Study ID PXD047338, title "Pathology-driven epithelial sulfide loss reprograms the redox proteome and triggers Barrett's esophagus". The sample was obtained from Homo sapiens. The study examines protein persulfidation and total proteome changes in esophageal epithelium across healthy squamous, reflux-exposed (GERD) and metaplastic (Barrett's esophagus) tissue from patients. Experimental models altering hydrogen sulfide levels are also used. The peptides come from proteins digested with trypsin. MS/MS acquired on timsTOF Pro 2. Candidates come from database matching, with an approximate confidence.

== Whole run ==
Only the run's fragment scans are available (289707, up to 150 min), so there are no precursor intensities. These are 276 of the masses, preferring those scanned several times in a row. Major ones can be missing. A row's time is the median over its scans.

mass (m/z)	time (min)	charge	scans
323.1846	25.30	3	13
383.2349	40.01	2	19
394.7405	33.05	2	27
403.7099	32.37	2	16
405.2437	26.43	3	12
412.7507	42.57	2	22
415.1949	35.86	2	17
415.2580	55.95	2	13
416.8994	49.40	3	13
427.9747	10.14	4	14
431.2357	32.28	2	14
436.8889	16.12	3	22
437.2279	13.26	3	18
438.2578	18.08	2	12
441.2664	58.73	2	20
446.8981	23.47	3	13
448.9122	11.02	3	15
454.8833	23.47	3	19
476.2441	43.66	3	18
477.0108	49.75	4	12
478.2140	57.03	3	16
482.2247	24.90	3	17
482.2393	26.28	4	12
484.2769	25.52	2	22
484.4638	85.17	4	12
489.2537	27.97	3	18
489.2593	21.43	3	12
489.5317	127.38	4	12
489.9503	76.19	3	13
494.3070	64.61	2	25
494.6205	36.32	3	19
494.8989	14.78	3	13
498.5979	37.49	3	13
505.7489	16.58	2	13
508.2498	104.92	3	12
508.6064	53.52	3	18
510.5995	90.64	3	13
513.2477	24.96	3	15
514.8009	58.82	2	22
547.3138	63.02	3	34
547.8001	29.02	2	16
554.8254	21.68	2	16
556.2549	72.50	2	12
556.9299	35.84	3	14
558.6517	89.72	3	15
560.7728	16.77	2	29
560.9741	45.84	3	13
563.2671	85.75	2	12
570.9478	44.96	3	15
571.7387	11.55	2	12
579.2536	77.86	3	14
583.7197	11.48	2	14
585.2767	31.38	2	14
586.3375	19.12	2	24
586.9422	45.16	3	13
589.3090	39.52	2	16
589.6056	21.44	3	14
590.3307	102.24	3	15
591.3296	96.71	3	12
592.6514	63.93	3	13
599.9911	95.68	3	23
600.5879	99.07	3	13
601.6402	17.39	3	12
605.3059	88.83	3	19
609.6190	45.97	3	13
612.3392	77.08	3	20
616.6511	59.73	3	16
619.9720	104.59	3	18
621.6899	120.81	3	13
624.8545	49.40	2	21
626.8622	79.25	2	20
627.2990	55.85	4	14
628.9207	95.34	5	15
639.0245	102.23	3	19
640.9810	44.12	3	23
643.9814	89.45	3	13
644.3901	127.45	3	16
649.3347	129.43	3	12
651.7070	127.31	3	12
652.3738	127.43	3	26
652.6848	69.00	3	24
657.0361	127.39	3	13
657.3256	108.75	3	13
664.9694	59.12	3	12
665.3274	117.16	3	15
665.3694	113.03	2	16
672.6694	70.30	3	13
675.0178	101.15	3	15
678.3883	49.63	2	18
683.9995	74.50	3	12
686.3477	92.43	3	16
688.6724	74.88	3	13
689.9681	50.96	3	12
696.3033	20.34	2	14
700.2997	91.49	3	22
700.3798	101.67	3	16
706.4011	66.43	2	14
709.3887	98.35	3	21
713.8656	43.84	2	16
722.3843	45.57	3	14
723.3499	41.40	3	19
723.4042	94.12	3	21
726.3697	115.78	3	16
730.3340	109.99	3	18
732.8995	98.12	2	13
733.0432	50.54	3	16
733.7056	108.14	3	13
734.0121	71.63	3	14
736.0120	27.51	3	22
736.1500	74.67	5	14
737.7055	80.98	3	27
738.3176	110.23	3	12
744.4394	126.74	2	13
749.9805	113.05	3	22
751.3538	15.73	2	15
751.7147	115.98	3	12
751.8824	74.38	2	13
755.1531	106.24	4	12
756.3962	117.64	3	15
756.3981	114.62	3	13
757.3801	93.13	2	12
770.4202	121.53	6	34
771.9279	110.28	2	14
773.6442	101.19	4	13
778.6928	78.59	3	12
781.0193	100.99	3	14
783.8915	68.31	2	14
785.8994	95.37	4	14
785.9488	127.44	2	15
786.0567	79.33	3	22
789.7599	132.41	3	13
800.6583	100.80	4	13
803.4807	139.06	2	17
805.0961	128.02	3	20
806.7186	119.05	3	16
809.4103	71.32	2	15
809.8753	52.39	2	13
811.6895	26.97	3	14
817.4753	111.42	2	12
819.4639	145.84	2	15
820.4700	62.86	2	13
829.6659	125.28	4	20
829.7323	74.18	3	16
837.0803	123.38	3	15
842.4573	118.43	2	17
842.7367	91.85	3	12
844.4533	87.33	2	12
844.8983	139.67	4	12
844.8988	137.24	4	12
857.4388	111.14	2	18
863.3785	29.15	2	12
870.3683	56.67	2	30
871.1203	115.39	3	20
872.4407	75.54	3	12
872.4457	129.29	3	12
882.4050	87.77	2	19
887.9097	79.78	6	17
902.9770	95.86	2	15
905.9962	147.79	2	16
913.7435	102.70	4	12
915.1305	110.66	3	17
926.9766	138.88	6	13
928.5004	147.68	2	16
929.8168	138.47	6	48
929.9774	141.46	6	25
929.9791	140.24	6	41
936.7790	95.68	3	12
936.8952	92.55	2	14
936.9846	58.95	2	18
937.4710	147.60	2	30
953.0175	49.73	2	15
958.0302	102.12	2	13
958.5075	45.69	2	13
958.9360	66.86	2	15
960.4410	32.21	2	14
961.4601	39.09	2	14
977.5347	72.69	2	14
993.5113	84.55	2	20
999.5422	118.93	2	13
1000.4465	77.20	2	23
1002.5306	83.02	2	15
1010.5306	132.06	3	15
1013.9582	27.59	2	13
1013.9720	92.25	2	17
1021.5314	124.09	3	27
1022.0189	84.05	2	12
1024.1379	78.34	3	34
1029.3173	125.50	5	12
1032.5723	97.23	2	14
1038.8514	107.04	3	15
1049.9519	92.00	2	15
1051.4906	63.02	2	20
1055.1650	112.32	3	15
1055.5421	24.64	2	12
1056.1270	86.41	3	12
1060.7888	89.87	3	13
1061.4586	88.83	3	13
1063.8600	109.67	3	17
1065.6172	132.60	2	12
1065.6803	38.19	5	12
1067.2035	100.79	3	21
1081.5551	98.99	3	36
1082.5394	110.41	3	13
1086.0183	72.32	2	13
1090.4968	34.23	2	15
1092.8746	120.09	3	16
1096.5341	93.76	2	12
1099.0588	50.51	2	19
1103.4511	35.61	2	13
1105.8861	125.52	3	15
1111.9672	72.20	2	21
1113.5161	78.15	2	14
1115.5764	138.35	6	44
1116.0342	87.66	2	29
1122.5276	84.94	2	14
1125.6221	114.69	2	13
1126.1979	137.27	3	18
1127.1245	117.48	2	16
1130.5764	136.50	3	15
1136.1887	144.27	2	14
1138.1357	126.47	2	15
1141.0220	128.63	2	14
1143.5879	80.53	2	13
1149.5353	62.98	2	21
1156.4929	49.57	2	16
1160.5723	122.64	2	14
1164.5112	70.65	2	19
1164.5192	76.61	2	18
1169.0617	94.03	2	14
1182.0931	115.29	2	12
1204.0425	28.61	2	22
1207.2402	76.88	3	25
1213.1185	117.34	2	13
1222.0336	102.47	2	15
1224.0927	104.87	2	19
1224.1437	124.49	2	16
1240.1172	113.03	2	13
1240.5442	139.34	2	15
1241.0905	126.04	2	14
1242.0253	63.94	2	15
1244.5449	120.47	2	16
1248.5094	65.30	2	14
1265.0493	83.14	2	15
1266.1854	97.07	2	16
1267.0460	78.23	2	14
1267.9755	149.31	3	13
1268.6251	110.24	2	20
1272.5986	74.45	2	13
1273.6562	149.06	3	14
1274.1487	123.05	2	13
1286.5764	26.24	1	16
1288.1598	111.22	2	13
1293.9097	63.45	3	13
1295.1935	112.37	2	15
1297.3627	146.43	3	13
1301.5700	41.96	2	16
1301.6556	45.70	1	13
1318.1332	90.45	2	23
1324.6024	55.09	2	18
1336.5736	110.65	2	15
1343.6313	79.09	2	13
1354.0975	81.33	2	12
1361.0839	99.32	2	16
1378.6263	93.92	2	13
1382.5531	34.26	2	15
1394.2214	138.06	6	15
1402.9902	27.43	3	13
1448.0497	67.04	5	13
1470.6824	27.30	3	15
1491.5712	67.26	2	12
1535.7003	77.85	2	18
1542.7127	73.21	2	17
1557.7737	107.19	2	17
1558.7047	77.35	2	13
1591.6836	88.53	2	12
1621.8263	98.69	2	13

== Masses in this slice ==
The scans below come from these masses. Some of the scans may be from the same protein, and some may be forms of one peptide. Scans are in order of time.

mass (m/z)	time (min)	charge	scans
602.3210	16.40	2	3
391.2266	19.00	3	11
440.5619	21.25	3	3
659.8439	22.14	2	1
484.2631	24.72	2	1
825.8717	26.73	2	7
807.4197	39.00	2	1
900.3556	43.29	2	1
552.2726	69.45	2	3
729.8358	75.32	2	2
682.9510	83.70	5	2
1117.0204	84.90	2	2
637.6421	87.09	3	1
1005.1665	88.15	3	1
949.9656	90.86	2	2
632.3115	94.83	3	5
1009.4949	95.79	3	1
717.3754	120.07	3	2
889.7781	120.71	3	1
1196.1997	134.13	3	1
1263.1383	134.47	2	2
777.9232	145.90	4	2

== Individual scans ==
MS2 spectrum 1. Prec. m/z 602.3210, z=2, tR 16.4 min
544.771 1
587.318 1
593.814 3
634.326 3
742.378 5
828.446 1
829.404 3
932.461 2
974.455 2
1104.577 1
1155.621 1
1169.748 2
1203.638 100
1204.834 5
Best candidate: VLSNRGDSLSR
Estimated probability: 90%
Protein: Cdc42-interacting protein 4 (TRIP10, Q15642)
Peak assignments:
1203.64  p+
742.38  b(7)+
593.81  p-NH3++
829.40  b(8)+
634.33  y(6)+
974.46  y(9)-NH3+
1104.58  y(10)+

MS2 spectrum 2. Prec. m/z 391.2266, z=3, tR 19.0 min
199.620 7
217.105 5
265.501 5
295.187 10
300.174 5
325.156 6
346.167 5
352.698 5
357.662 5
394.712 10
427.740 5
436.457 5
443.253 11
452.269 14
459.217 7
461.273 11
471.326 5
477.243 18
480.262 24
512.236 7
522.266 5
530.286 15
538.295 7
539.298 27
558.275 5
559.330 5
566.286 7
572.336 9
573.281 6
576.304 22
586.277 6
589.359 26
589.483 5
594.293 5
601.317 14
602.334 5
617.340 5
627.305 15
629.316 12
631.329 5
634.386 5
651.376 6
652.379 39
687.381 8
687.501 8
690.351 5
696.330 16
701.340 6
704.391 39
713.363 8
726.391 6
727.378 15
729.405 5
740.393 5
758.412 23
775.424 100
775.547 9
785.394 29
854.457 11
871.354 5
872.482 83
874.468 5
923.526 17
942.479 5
Best candidate: VLSPADKTNVK
Estimated probability: 99%
Protein: Hemoglobin subunit alpha (HBA1, P69905) (or a close relative)
Peak assignments:
775.42  y(7)+
872.48  y(8)+
704.39  y(6)+
589.36  y(5)+
480.26  y(9)++
758.41  y(7)-NH3+
627.31  int(PADKTN)
854.46  y(8)-H2O+
461.27  y(4)+
443.25  y(4)-H2O+
295.19  y(5)++
572.34  y(5)-NH3+
459.22  int(DKTN)
942.48  y(9)-NH3+
352.70  y(6)++
427.74  y(8)-H2O++

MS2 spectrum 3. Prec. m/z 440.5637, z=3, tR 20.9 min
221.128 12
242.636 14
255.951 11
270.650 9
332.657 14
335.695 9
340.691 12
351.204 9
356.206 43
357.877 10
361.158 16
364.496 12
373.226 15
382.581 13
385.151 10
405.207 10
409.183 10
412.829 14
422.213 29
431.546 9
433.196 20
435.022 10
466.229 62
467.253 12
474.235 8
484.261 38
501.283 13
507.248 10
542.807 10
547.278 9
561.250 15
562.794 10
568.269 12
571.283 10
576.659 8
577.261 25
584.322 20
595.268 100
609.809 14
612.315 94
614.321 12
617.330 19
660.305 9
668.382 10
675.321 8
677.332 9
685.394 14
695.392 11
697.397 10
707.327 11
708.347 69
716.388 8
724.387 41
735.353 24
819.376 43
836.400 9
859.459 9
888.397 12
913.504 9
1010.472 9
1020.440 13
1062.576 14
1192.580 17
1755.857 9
Best candidate: RAQQQLEN(+0.98)GFK
Estimated probability: 99%
Protein: Cdc42-interacting protein 4 (TRIP10, Q15642)
Peak assignments:
595.27  y(5)+
612.32  b(5)+
708.35  y(6)+
466.23  y(4)+
356.21  b(3)+
819.38  y(7)-NH3+
484.26  b(4)+
577.26  y(5)-H2O+
584.32  a(5)+
242.64  b(4)++
836.40  y(7)+
351.20  y(3)+
474.24  y(8)-NH3++

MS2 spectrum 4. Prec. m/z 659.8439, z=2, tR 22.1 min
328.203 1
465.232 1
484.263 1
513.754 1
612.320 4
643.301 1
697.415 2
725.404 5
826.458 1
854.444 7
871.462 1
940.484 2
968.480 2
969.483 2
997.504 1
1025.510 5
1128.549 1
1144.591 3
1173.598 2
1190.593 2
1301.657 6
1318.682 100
Best candidate: RAQQQLENGFK
Estimated probability: 99%
Protein: Cdc42-interacting protein 4 (TRIP10, Q15642)
Peak assignments:
1318.68  p+
854.44  b(7)+
1025.51  b(9)+
725.40  b(6)+
612.32  b(5)+
969.48  b(8)+ M+1
968.48  b(8)+
484.26  b(4)+

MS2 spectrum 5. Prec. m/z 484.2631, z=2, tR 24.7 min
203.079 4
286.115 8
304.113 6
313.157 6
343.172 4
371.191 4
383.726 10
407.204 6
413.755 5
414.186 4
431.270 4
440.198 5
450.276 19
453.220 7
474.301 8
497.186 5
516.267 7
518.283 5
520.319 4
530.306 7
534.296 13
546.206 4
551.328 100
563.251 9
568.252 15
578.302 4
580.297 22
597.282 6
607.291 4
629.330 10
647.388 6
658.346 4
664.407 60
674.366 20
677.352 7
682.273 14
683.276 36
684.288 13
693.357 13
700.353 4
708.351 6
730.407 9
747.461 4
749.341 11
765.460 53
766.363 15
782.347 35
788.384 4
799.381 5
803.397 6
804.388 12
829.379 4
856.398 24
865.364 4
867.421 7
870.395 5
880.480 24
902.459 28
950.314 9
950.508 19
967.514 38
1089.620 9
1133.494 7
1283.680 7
Best candidate: SDTITFKR
Estimated probability: 99%
Protein: Carnitine O-palmitoyltransferase 2, mitochondrial (CPT2, P23786)
Peak assignments:
551.33  y(4)+
664.41  y(5)+
765.46  y(6)+
967.51  p+
880.48  y(7)+
450.28  y(3)+
534.30  y(4)-NH3+
304.11  b(3)+
647.39  y(5)-NH3+
747.46  y(6)-H2O+

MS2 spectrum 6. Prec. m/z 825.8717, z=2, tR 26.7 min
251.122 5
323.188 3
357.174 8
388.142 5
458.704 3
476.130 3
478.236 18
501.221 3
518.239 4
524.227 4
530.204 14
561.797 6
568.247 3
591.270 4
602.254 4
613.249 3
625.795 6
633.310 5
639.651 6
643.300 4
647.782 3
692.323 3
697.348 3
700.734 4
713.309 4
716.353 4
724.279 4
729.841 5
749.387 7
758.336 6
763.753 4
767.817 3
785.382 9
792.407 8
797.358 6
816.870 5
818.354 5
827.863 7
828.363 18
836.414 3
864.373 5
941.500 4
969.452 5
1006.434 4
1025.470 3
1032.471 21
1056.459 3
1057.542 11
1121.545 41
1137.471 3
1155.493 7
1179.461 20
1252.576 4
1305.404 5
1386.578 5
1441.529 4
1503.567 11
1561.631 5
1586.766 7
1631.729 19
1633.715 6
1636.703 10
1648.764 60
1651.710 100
Best candidate: AAEEEPSTSATVPM(+15.99)SK
Estimated probability: 90%
Protein: RING-type E3 ubiquitin-protein ligase PPIL2 (PPIL2, Q13356)
Peak assignments:
1121.55  y(11)+
478.24  y(4)+
530.20  b(5)+
1057.54  y(11)-CH4SO+
1155.49  b(12)-H2O+
749.39  y(7)+
625.80  y(12)++
816.87  p-H2O++
1252.58  b(13)-H2O+
1056.46  b(11)-H2O+
836.41  y(8)+

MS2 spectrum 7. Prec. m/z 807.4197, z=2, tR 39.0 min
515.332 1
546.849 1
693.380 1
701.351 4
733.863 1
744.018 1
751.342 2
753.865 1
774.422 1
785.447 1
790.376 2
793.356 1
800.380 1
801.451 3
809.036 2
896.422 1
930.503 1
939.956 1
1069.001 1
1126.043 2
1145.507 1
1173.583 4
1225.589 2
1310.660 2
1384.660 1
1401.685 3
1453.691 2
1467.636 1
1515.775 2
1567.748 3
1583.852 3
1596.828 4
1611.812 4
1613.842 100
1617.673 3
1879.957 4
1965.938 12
Best candidate: VILDNEEQRELQK
Estimated probability: 90%
Protein: E3 ubiquitin-protein ligase TRIM22 (TRIM22, Q8IYM9)
Peak assignments:
1613.84  p+
701.35  y(11)++
1173.58  y(9)+
1401.69  y(11)+
801.45  y(6)+
930.50  y(7)+
1384.66  y(11)-NH3+

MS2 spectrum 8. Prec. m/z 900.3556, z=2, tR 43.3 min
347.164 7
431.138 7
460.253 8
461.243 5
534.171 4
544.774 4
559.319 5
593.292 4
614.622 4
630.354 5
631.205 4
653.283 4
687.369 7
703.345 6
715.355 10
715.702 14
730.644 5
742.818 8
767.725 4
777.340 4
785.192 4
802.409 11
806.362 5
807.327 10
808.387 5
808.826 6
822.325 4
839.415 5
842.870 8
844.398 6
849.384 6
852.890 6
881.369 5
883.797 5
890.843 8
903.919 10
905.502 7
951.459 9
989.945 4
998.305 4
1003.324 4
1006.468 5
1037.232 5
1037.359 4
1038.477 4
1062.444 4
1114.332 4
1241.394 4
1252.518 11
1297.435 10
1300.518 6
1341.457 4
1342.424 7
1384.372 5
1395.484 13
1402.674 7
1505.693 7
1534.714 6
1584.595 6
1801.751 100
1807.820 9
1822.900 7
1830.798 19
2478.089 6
Best candidate: DAEDAM(+15.99)DAM(+31.99)DGAVLDGR
Estimated probability: 90%
Protein: Serine/arginine-rich splicing factor 2 (SRSF2, Q01130)
Peak assignments:
802.41  y(8)+
807.33  y(15)++
460.25  y(4)+
742.82  y(14)++
431.14  b(4)+
687.37  y(7)+
347.16  y(3)+
559.32  y(5)+
630.35  y(6)+
998.31  b(9)+
1241.39  b(12)+
631.21  b(6)-H2O+

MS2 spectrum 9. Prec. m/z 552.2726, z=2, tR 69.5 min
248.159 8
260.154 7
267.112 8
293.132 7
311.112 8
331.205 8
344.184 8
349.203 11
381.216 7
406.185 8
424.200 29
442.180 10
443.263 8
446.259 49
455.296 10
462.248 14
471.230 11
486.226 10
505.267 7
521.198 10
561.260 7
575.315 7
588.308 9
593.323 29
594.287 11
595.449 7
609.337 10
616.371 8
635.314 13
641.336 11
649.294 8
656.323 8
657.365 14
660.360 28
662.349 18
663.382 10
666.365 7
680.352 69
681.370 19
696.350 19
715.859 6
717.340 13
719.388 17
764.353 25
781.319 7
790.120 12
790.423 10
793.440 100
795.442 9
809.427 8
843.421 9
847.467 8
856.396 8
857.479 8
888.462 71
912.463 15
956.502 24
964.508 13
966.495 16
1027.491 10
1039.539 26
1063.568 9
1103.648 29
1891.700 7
Best candidate: not identified

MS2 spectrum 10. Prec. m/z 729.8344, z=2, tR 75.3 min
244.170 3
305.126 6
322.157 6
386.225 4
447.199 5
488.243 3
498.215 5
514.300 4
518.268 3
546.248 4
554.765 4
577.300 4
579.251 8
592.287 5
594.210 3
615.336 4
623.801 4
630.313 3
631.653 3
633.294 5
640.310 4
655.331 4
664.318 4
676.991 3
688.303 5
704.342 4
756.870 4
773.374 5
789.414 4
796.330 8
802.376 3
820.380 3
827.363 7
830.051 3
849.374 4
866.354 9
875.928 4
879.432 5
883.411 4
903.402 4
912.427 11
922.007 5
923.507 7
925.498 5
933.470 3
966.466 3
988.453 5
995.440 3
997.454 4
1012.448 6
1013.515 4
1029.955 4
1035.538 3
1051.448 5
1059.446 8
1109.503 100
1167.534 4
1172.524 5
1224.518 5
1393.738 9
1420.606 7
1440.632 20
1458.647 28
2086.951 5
Best candidate: WYPEEYEFAPK
Estimated probability: 90%
Protein: Oligoribonuclease, mitochondrial (REXO2, Q9Y3B8)
Peak assignments:
1109.50  y(9)+
1458.65  p+
1012.45  y(8)+
498.22  y(8)-NH3++
447.20  b(3)+
883.41  y(7)+
546.25  y(9)-H2O++

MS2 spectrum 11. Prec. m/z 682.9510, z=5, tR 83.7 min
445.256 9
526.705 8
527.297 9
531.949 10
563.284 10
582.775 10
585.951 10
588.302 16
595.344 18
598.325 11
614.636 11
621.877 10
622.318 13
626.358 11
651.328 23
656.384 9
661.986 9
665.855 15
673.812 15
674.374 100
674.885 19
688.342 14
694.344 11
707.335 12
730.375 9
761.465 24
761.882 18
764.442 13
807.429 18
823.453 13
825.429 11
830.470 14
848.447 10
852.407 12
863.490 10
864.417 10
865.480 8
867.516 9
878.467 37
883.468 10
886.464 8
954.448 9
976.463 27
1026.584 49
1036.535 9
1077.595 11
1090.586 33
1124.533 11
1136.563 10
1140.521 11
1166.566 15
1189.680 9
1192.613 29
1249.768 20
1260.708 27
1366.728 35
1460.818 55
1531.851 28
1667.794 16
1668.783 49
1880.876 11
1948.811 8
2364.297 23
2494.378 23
Best candidate: KVADALTN(+0.98)AVAHVDDM(+15.99)PNALSALSDLHAHKLR
Estimated probability: 50%
Not ruled out: KVADALTNAVAHVDDM(+15.99)PNALSALSDLHAHKLR selected as M+1, probability 10%
Protein: Hemoglobin subunit alpha (HBA1, P69905) (or a close relative), if the peptide is right
Peak assignments (top candidate):
674.37  y(12)++
1460.82  y(13)+
1668.78  b(16)+
1192.61  b(12)+
1531.85  y(14)+
1260.71  y(11)+
761.47  y(6)+
595.34  y(10)++
588.30  b(12)-NH3++
665.86  y(12)-NH3++
823.45  y(15)++
863.49  y(16)-NH3++
1189.68  y(10)+

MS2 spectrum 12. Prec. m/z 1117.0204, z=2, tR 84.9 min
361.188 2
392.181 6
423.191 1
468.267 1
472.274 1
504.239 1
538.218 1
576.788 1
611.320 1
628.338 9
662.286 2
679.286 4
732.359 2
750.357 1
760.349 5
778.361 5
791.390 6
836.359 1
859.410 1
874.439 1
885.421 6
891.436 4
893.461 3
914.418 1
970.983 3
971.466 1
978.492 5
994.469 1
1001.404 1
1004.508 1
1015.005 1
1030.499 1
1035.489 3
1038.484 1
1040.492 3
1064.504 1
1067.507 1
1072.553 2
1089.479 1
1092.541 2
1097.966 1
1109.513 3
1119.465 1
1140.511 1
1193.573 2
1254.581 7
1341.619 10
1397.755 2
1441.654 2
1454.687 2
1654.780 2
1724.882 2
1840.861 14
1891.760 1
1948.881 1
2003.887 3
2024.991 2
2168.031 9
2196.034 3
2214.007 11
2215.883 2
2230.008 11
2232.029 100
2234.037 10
Best candidate: DLYANTVLSGGSTM(+31.99)YPGIADR
Estimated probability: 40%
Protein: Beta-actin-like protein 2 (ACTBL2, Q562R1), if the peptide is right
Peak assignments:
628.34  y(6)+
392.18  b(3)+
791.39  y(7)+
778.36  y(15)++
760.35  b(7)-NH3+
361.19  y(3)+
994.47  y(19)-NH3++
611.32  y(6)-NH3+

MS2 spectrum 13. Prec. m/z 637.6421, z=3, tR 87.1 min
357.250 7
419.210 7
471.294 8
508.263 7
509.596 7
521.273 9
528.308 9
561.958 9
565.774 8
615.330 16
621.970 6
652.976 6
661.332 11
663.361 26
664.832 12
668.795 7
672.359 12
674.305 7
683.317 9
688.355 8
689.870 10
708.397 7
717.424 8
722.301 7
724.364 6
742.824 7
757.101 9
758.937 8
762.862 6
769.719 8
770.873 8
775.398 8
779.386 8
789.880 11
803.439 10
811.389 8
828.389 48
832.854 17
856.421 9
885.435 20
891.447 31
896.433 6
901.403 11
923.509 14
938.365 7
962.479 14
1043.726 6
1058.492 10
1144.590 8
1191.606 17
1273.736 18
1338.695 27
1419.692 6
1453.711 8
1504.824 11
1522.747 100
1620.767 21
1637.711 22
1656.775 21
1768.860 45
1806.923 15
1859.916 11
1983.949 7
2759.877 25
Best candidate: AAIDW(+15.99)FDGKEFSGNPIK
Estimated probability: 85%
Protein: RNA-binding protein FUS (FUS, P35637)
Peak assignments:
1522.75  y(13)-H2O+
828.39  y(14)++
1768.86  y(15)+
891.45  y(8)+
1338.70  y(12)+
1191.61  y(11)+
661.33  y(12)-NH3++
683.32  b(12)-H2O++
528.31  y(5)+
770.87  y(13)++
471.29  y(4)+
357.25  y(3)+

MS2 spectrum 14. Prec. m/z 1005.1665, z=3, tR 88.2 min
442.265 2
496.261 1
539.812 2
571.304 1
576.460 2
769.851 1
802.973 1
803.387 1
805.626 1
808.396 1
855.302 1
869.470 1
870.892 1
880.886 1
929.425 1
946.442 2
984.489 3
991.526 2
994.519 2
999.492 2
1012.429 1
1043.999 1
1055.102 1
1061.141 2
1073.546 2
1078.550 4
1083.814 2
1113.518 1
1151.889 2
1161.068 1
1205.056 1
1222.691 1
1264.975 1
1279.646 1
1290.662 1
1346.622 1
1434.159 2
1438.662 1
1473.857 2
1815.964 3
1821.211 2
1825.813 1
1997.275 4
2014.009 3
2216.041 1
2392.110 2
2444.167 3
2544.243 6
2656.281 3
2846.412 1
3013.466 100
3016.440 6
Best candidate: VADALTNAVAHVDDM(+15.99)PNALSALSDLHAHK selected as M+1
Estimated probability: 50%
Not ruled out: VADALTN(+0.98)AVAHVDDM(+15.99)PNALSALSDLHAHK, probability 5%
Protein: Hemoglobin subunit alpha (HBA1, P69905) (or a close relative), if the peptide is right
Peak assignments (top candidate):
1078.55  y(10)+
2656.28  y(25)+
991.53  y(9)+
1044.00  y(19)++
571.30  b(6)+
496.26  y(9)++

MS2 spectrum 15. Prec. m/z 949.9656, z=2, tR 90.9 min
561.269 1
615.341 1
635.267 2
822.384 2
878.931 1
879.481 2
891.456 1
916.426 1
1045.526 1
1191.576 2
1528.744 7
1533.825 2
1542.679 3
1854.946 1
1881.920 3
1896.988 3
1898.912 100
Best candidate: AAIDW(+3.99)FDGKEFSGNPIK
Estimated probability: 40%
Protein: RNA-binding protein FUS (FUS, P35637), if the peptide is right
Peak assignments:
1528.74  y(13)+
1542.68  b(14)+
822.38  y(14)++
561.27  b(5)+
891.46  y(8)+
615.34  y(6)+
878.93  y(15)++

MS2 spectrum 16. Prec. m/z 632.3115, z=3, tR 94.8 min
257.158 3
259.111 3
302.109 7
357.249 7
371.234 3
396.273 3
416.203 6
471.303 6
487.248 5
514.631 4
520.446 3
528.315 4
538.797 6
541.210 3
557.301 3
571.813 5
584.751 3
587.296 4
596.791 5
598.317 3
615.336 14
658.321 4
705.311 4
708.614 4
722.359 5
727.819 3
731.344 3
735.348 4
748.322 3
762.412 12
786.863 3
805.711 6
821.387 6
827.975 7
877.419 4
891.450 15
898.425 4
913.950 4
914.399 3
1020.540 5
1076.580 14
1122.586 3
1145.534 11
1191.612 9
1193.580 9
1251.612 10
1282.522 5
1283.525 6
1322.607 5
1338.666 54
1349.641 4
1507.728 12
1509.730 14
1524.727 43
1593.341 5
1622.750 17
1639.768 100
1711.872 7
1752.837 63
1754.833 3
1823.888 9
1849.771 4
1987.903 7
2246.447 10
Compared with scan 13, this peptide measures about 15.99 Da lighter. Recurring here: scan 13's y(3)+, y(5)+, y(8)+, y(11)+ and y(12)+. Shifted by that mass: that scan's y(15)+ to 1752.84.
Best candidate: AAIDWFDGKEFSGNPIK
Estimated probability: 99%
Protein: RNA-binding protein FUS (FUS, P35637)
Peak assignments:
1639.77  y(14)+
1752.84  y(15)+
1338.67  y(12)+
1524.73  y(13)+
1622.75  y(14)-NH3+
891.45  y(8)+
1076.58  y(10)+
615.34  y(6)+
762.41  y(7)+
1507.73  y(13)-NH3+
1823.89  y(16)+
1191.61  y(11)+
357.25  y(3)+
538.80  y(10)++
1349.64  b(12)-H2O+
587.30  y(11)-H2O++
528.32  y(5)+
598.32  y(6)-NH3+

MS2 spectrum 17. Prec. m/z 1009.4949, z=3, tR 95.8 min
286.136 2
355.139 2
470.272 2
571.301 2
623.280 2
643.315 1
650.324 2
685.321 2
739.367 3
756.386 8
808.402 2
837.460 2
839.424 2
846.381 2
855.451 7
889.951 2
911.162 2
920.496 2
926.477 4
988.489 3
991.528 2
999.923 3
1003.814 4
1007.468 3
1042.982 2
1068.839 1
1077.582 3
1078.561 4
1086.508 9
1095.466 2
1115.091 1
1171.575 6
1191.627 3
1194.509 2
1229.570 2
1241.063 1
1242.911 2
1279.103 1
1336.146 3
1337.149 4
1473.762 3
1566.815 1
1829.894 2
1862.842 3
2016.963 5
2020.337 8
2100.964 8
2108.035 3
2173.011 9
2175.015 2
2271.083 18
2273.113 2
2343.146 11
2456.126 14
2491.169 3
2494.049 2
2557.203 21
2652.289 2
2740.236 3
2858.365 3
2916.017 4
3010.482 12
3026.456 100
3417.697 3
Best candidate: not identified

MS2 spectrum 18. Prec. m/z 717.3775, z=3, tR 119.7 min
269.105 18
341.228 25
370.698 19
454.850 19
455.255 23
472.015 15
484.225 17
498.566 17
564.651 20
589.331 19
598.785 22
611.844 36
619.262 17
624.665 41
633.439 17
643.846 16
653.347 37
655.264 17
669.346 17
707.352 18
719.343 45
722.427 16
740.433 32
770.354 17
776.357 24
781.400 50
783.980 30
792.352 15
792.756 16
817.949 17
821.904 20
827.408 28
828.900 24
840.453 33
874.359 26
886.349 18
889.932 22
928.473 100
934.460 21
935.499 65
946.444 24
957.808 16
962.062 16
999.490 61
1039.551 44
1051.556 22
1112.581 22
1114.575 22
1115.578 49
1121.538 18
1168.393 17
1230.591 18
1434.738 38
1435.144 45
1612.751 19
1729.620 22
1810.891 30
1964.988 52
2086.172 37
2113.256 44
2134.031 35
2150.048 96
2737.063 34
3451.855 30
Best candidate: QKLSPDAVAQLAFQM(+15.99)AFLR
Estimated probability: 90%
Protein: Carnitine O-palmitoyltransferase 2, mitochondrial (CPT2, P23786)
Peak assignments:
928.47  y(7)+
935.50  y(8)-CH4SO+
999.49  y(8)+
781.40  y(6)+
653.35  y(5)+
611.84  b(12)++
1112.58  y(9)+
370.70  b(7)++
669.35  b(6)+

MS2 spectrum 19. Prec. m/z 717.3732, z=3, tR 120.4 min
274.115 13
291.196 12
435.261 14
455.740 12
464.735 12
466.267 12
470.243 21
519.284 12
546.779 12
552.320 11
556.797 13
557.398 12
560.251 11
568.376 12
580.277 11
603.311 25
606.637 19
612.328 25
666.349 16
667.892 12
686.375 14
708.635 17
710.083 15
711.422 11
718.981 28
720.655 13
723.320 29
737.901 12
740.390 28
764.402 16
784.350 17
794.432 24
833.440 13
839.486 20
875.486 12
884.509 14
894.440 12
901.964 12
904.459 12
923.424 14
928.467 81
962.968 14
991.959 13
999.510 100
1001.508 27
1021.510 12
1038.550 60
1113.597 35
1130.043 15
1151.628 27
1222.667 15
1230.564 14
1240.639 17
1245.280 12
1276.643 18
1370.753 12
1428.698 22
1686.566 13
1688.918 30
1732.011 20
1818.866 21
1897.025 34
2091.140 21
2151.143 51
Best candidate: QKLSPDAVAQLAFQM(+15.99)AFLR
Estimated probability: 90%
Protein: Carnitine O-palmitoyltransferase 2, mitochondrial (CPT2, P23786)
Peak assignments:
999.51  y(8)+
928.47  y(7)+
1038.55  b(10)+
740.39  b(7)+
1151.63  b(11)+
1240.64  y(10)+
1222.67  b(12)+
435.26  y(3)+
556.80  y(9)++
1021.51  b(10)-NH3+
464.74  y(7)++

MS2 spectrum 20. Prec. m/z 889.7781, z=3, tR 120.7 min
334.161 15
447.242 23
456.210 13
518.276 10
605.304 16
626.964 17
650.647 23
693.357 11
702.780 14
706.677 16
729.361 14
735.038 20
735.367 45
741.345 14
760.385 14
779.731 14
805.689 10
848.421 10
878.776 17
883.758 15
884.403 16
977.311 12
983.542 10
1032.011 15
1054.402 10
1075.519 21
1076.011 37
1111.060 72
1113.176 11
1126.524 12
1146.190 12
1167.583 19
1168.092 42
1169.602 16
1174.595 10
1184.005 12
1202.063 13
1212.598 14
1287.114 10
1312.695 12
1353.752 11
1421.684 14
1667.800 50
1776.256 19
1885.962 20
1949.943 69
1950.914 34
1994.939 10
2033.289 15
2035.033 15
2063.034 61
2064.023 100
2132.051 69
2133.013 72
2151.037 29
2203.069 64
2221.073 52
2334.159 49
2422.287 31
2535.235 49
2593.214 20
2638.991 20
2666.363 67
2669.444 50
Best candidate: KVADALTNAVAHVDDM(+15.99)PNALSALSDL
Estimated probability: 85%
Protein: Hemoglobin subunit alpha (HBA1, P69905) (or a close relative)
Peak assignments:
2064.02  b(20)+ M+1
2133.01  b(21)-NH3+
1111.06  b(22)++
2132.05  b(21)-H2O+
1949.94  b(19)+
2203.07  b(22)-H2O+
2063.03  b(20)+
2221.07  b(22)+
1667.80  b(16)+
2334.16  b(23)+
1168.09  b(23)++ M+1
1950.91  y(19)-H2O+
447.24  y(4)+
1075.52  b(21)++
1167.58  b(23)++
605.30  y(6)+
1032.01  b(20)++
883.76  p-H2O+++
334.16  y(3)+
983.54  b(10)+
518.28  y(5)+
1174.60  b(12)-NH3+

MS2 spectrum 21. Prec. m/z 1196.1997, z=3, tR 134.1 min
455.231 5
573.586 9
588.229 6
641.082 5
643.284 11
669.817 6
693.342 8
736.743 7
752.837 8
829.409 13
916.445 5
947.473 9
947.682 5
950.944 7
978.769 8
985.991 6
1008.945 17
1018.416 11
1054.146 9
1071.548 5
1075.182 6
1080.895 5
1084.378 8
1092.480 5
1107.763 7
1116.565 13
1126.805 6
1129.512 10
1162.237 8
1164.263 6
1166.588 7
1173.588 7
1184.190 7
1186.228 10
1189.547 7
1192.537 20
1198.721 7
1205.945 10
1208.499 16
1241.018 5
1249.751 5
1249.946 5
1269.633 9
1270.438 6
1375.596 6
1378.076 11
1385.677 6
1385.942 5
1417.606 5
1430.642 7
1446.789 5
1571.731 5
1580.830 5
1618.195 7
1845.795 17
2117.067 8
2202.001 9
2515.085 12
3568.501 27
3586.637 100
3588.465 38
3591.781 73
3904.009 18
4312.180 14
Best candidate: HDSEQDNSDNN(+0.98)TIFVQGLGENVTIESVADYFK
Estimated probability: 15%
Not ruled out: HDSEQDNSDN(+0.98)NTIFVQGLGENVTIESVADYFK, probability 10%; HDSEQDN(+0.98)SDNNTIFVQGLGENVTIESVADYFK, probability 10%; HDSEQDNSDNNTIFVQGLGENVTIESVADYFK selected as M+1, probability 5%
Protein: RNA-binding protein FUS (FUS, P35637), if the peptide is right
Peak assignments (top candidate):
829.41  y(7)+
693.34  y(12)++
1385.68  y(12)+
1571.73  y(14)+
1071.55  y(9)+

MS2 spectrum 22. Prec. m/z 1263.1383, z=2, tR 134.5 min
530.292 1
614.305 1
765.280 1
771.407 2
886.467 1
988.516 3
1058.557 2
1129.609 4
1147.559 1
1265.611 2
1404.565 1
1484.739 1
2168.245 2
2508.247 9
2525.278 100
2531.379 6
Best candidate: LEEGEVNVLDNLAAATDQLVQQR
Estimated probability: 60%
Protein: E3 ubiquitin-protein ligase TRIM22 (TRIM22, Q8IYM9), if the peptide is right
Peak assignments:
2525.28  p+
1129.61  y(10)+
1058.56  y(9)+
886.47  y(7)+

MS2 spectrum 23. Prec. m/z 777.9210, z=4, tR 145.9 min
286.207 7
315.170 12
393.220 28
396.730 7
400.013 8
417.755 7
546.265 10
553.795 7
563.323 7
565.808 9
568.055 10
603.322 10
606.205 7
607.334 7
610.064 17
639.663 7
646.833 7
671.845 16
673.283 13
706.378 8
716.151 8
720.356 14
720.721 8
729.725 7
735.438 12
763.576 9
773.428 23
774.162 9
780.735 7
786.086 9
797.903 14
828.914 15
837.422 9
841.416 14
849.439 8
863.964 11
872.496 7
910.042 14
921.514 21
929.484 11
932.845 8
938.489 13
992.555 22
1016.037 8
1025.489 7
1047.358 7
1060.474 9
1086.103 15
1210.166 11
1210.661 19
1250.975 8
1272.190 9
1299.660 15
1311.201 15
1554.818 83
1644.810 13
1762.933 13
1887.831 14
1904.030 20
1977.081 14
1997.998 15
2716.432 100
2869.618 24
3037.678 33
Best candidate: AAHLPAEFTPAVHASLDKFLASVSTVLTSK
Estimated probability: 90%
Protein: Hemoglobin subunit alpha (HBA1, P69905) (or a close relative)
Peak assignments:
2716.43  y(26)+
3037.68  y(29)+
393.22  b(4)+
773.43  p-H2O++++
992.56  y(10)+
921.51  y(9)+
1904.03  y(18)+
1210.66  y(23)++ M+1
671.85  b(13)++
1086.10  y(21)++
938.49  b(9)+
735.44  y(7)+
1210.17  y(23)++
603.32  b(12)++
837.42  b(8)+
706.38  b(20)+++
553.80  b(11)++
417.76  y(8)++

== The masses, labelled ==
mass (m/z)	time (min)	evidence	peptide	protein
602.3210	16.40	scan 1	VLSNRGDSLSR	TRIP10
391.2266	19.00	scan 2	VLSPADKTNVK	HBA1 (or a close relative)
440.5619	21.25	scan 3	RAQQQLEN(+0.98)GFK	TRIP10
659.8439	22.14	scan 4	RAQQQLENGFK	TRIP10
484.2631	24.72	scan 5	SDTITFKR	CPT2
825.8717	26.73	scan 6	AAEEEPSTSATVPM(+15.99)SK	PPIL2
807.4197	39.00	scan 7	VILDNEEQRELQK	TRIM22
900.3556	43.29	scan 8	DAEDAM(+15.99)DAM(+31.99)DGAVLDGR	SRSF2
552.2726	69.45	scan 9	unlabelled	-
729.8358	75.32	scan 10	WYPEEYEFAPK	REXO2
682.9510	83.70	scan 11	KVADALTN(+0.98)AVAHVDDM(+15.99)PNALSALSDLHAHKLR (only a guess)	HBA1 (or a close relative), if the peptide is right
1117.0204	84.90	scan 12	DLYANTVLSGGSTM(+31.99)YPGIADR (only a guess)	ACTBL2, if the peptide is right
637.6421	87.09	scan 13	AAIDW(+15.99)FDGKEFSGNPIK	FUS
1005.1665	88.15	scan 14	VADALTNAVAHVDDM(+15.99)PNALSALSDLHAHK selected as M+1 (uncertain)	HBA1 (or a close relative), if the peptide is right
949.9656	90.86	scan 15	AAIDW(+3.99)FDGKEFSGNPIK (only a guess)	FUS, if the peptide is right
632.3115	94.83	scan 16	AAIDWFDGKEFSGNPIK	FUS
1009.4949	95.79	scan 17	unlabelled	-
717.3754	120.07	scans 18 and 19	QKLSPDAVAQLAFQM(+15.99)AFLR	CPT2
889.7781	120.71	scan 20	KVADALTNAVAHVDDM(+15.99)PNALSALSDL	HBA1 (or a close relative)
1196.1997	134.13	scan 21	HDSEQDNSDNN(+0.98)TIFVQGLGENVTIESVADYFK (only a guess)	FUS, if the peptide is right
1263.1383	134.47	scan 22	LEEGEVNVLDNLAAATDQLVQQR (uncertain)	TRIM22, if the peptide is right
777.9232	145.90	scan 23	AAHLPAEFTPAVHASLDKFLASVSTVLTSK	HBA1 (or a close relative)

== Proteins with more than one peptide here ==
- Scans 1, 3 and 4: 2 peptides of Cdc42-interacting protein 4 (TRIP10, Q15642). These scans cover residues 122-132 and 475-485 of its 601 residues.
- Scans 2, 20 and 23: 3 peptides of Hemoglobin subunit alpha (HBA1, P69905). These scans cover residues 2-12, 62-87 and 111-140 of its 142 residues. Scans 11 and 14 may belong here too.
- Scans 5, 18 and 19: 2 peptides of Carnitine O-palmitoyltransferase 2, mitochondrial (CPT2, P23786). These scans cover residues 183-190 and 459-477 of its 658 residues.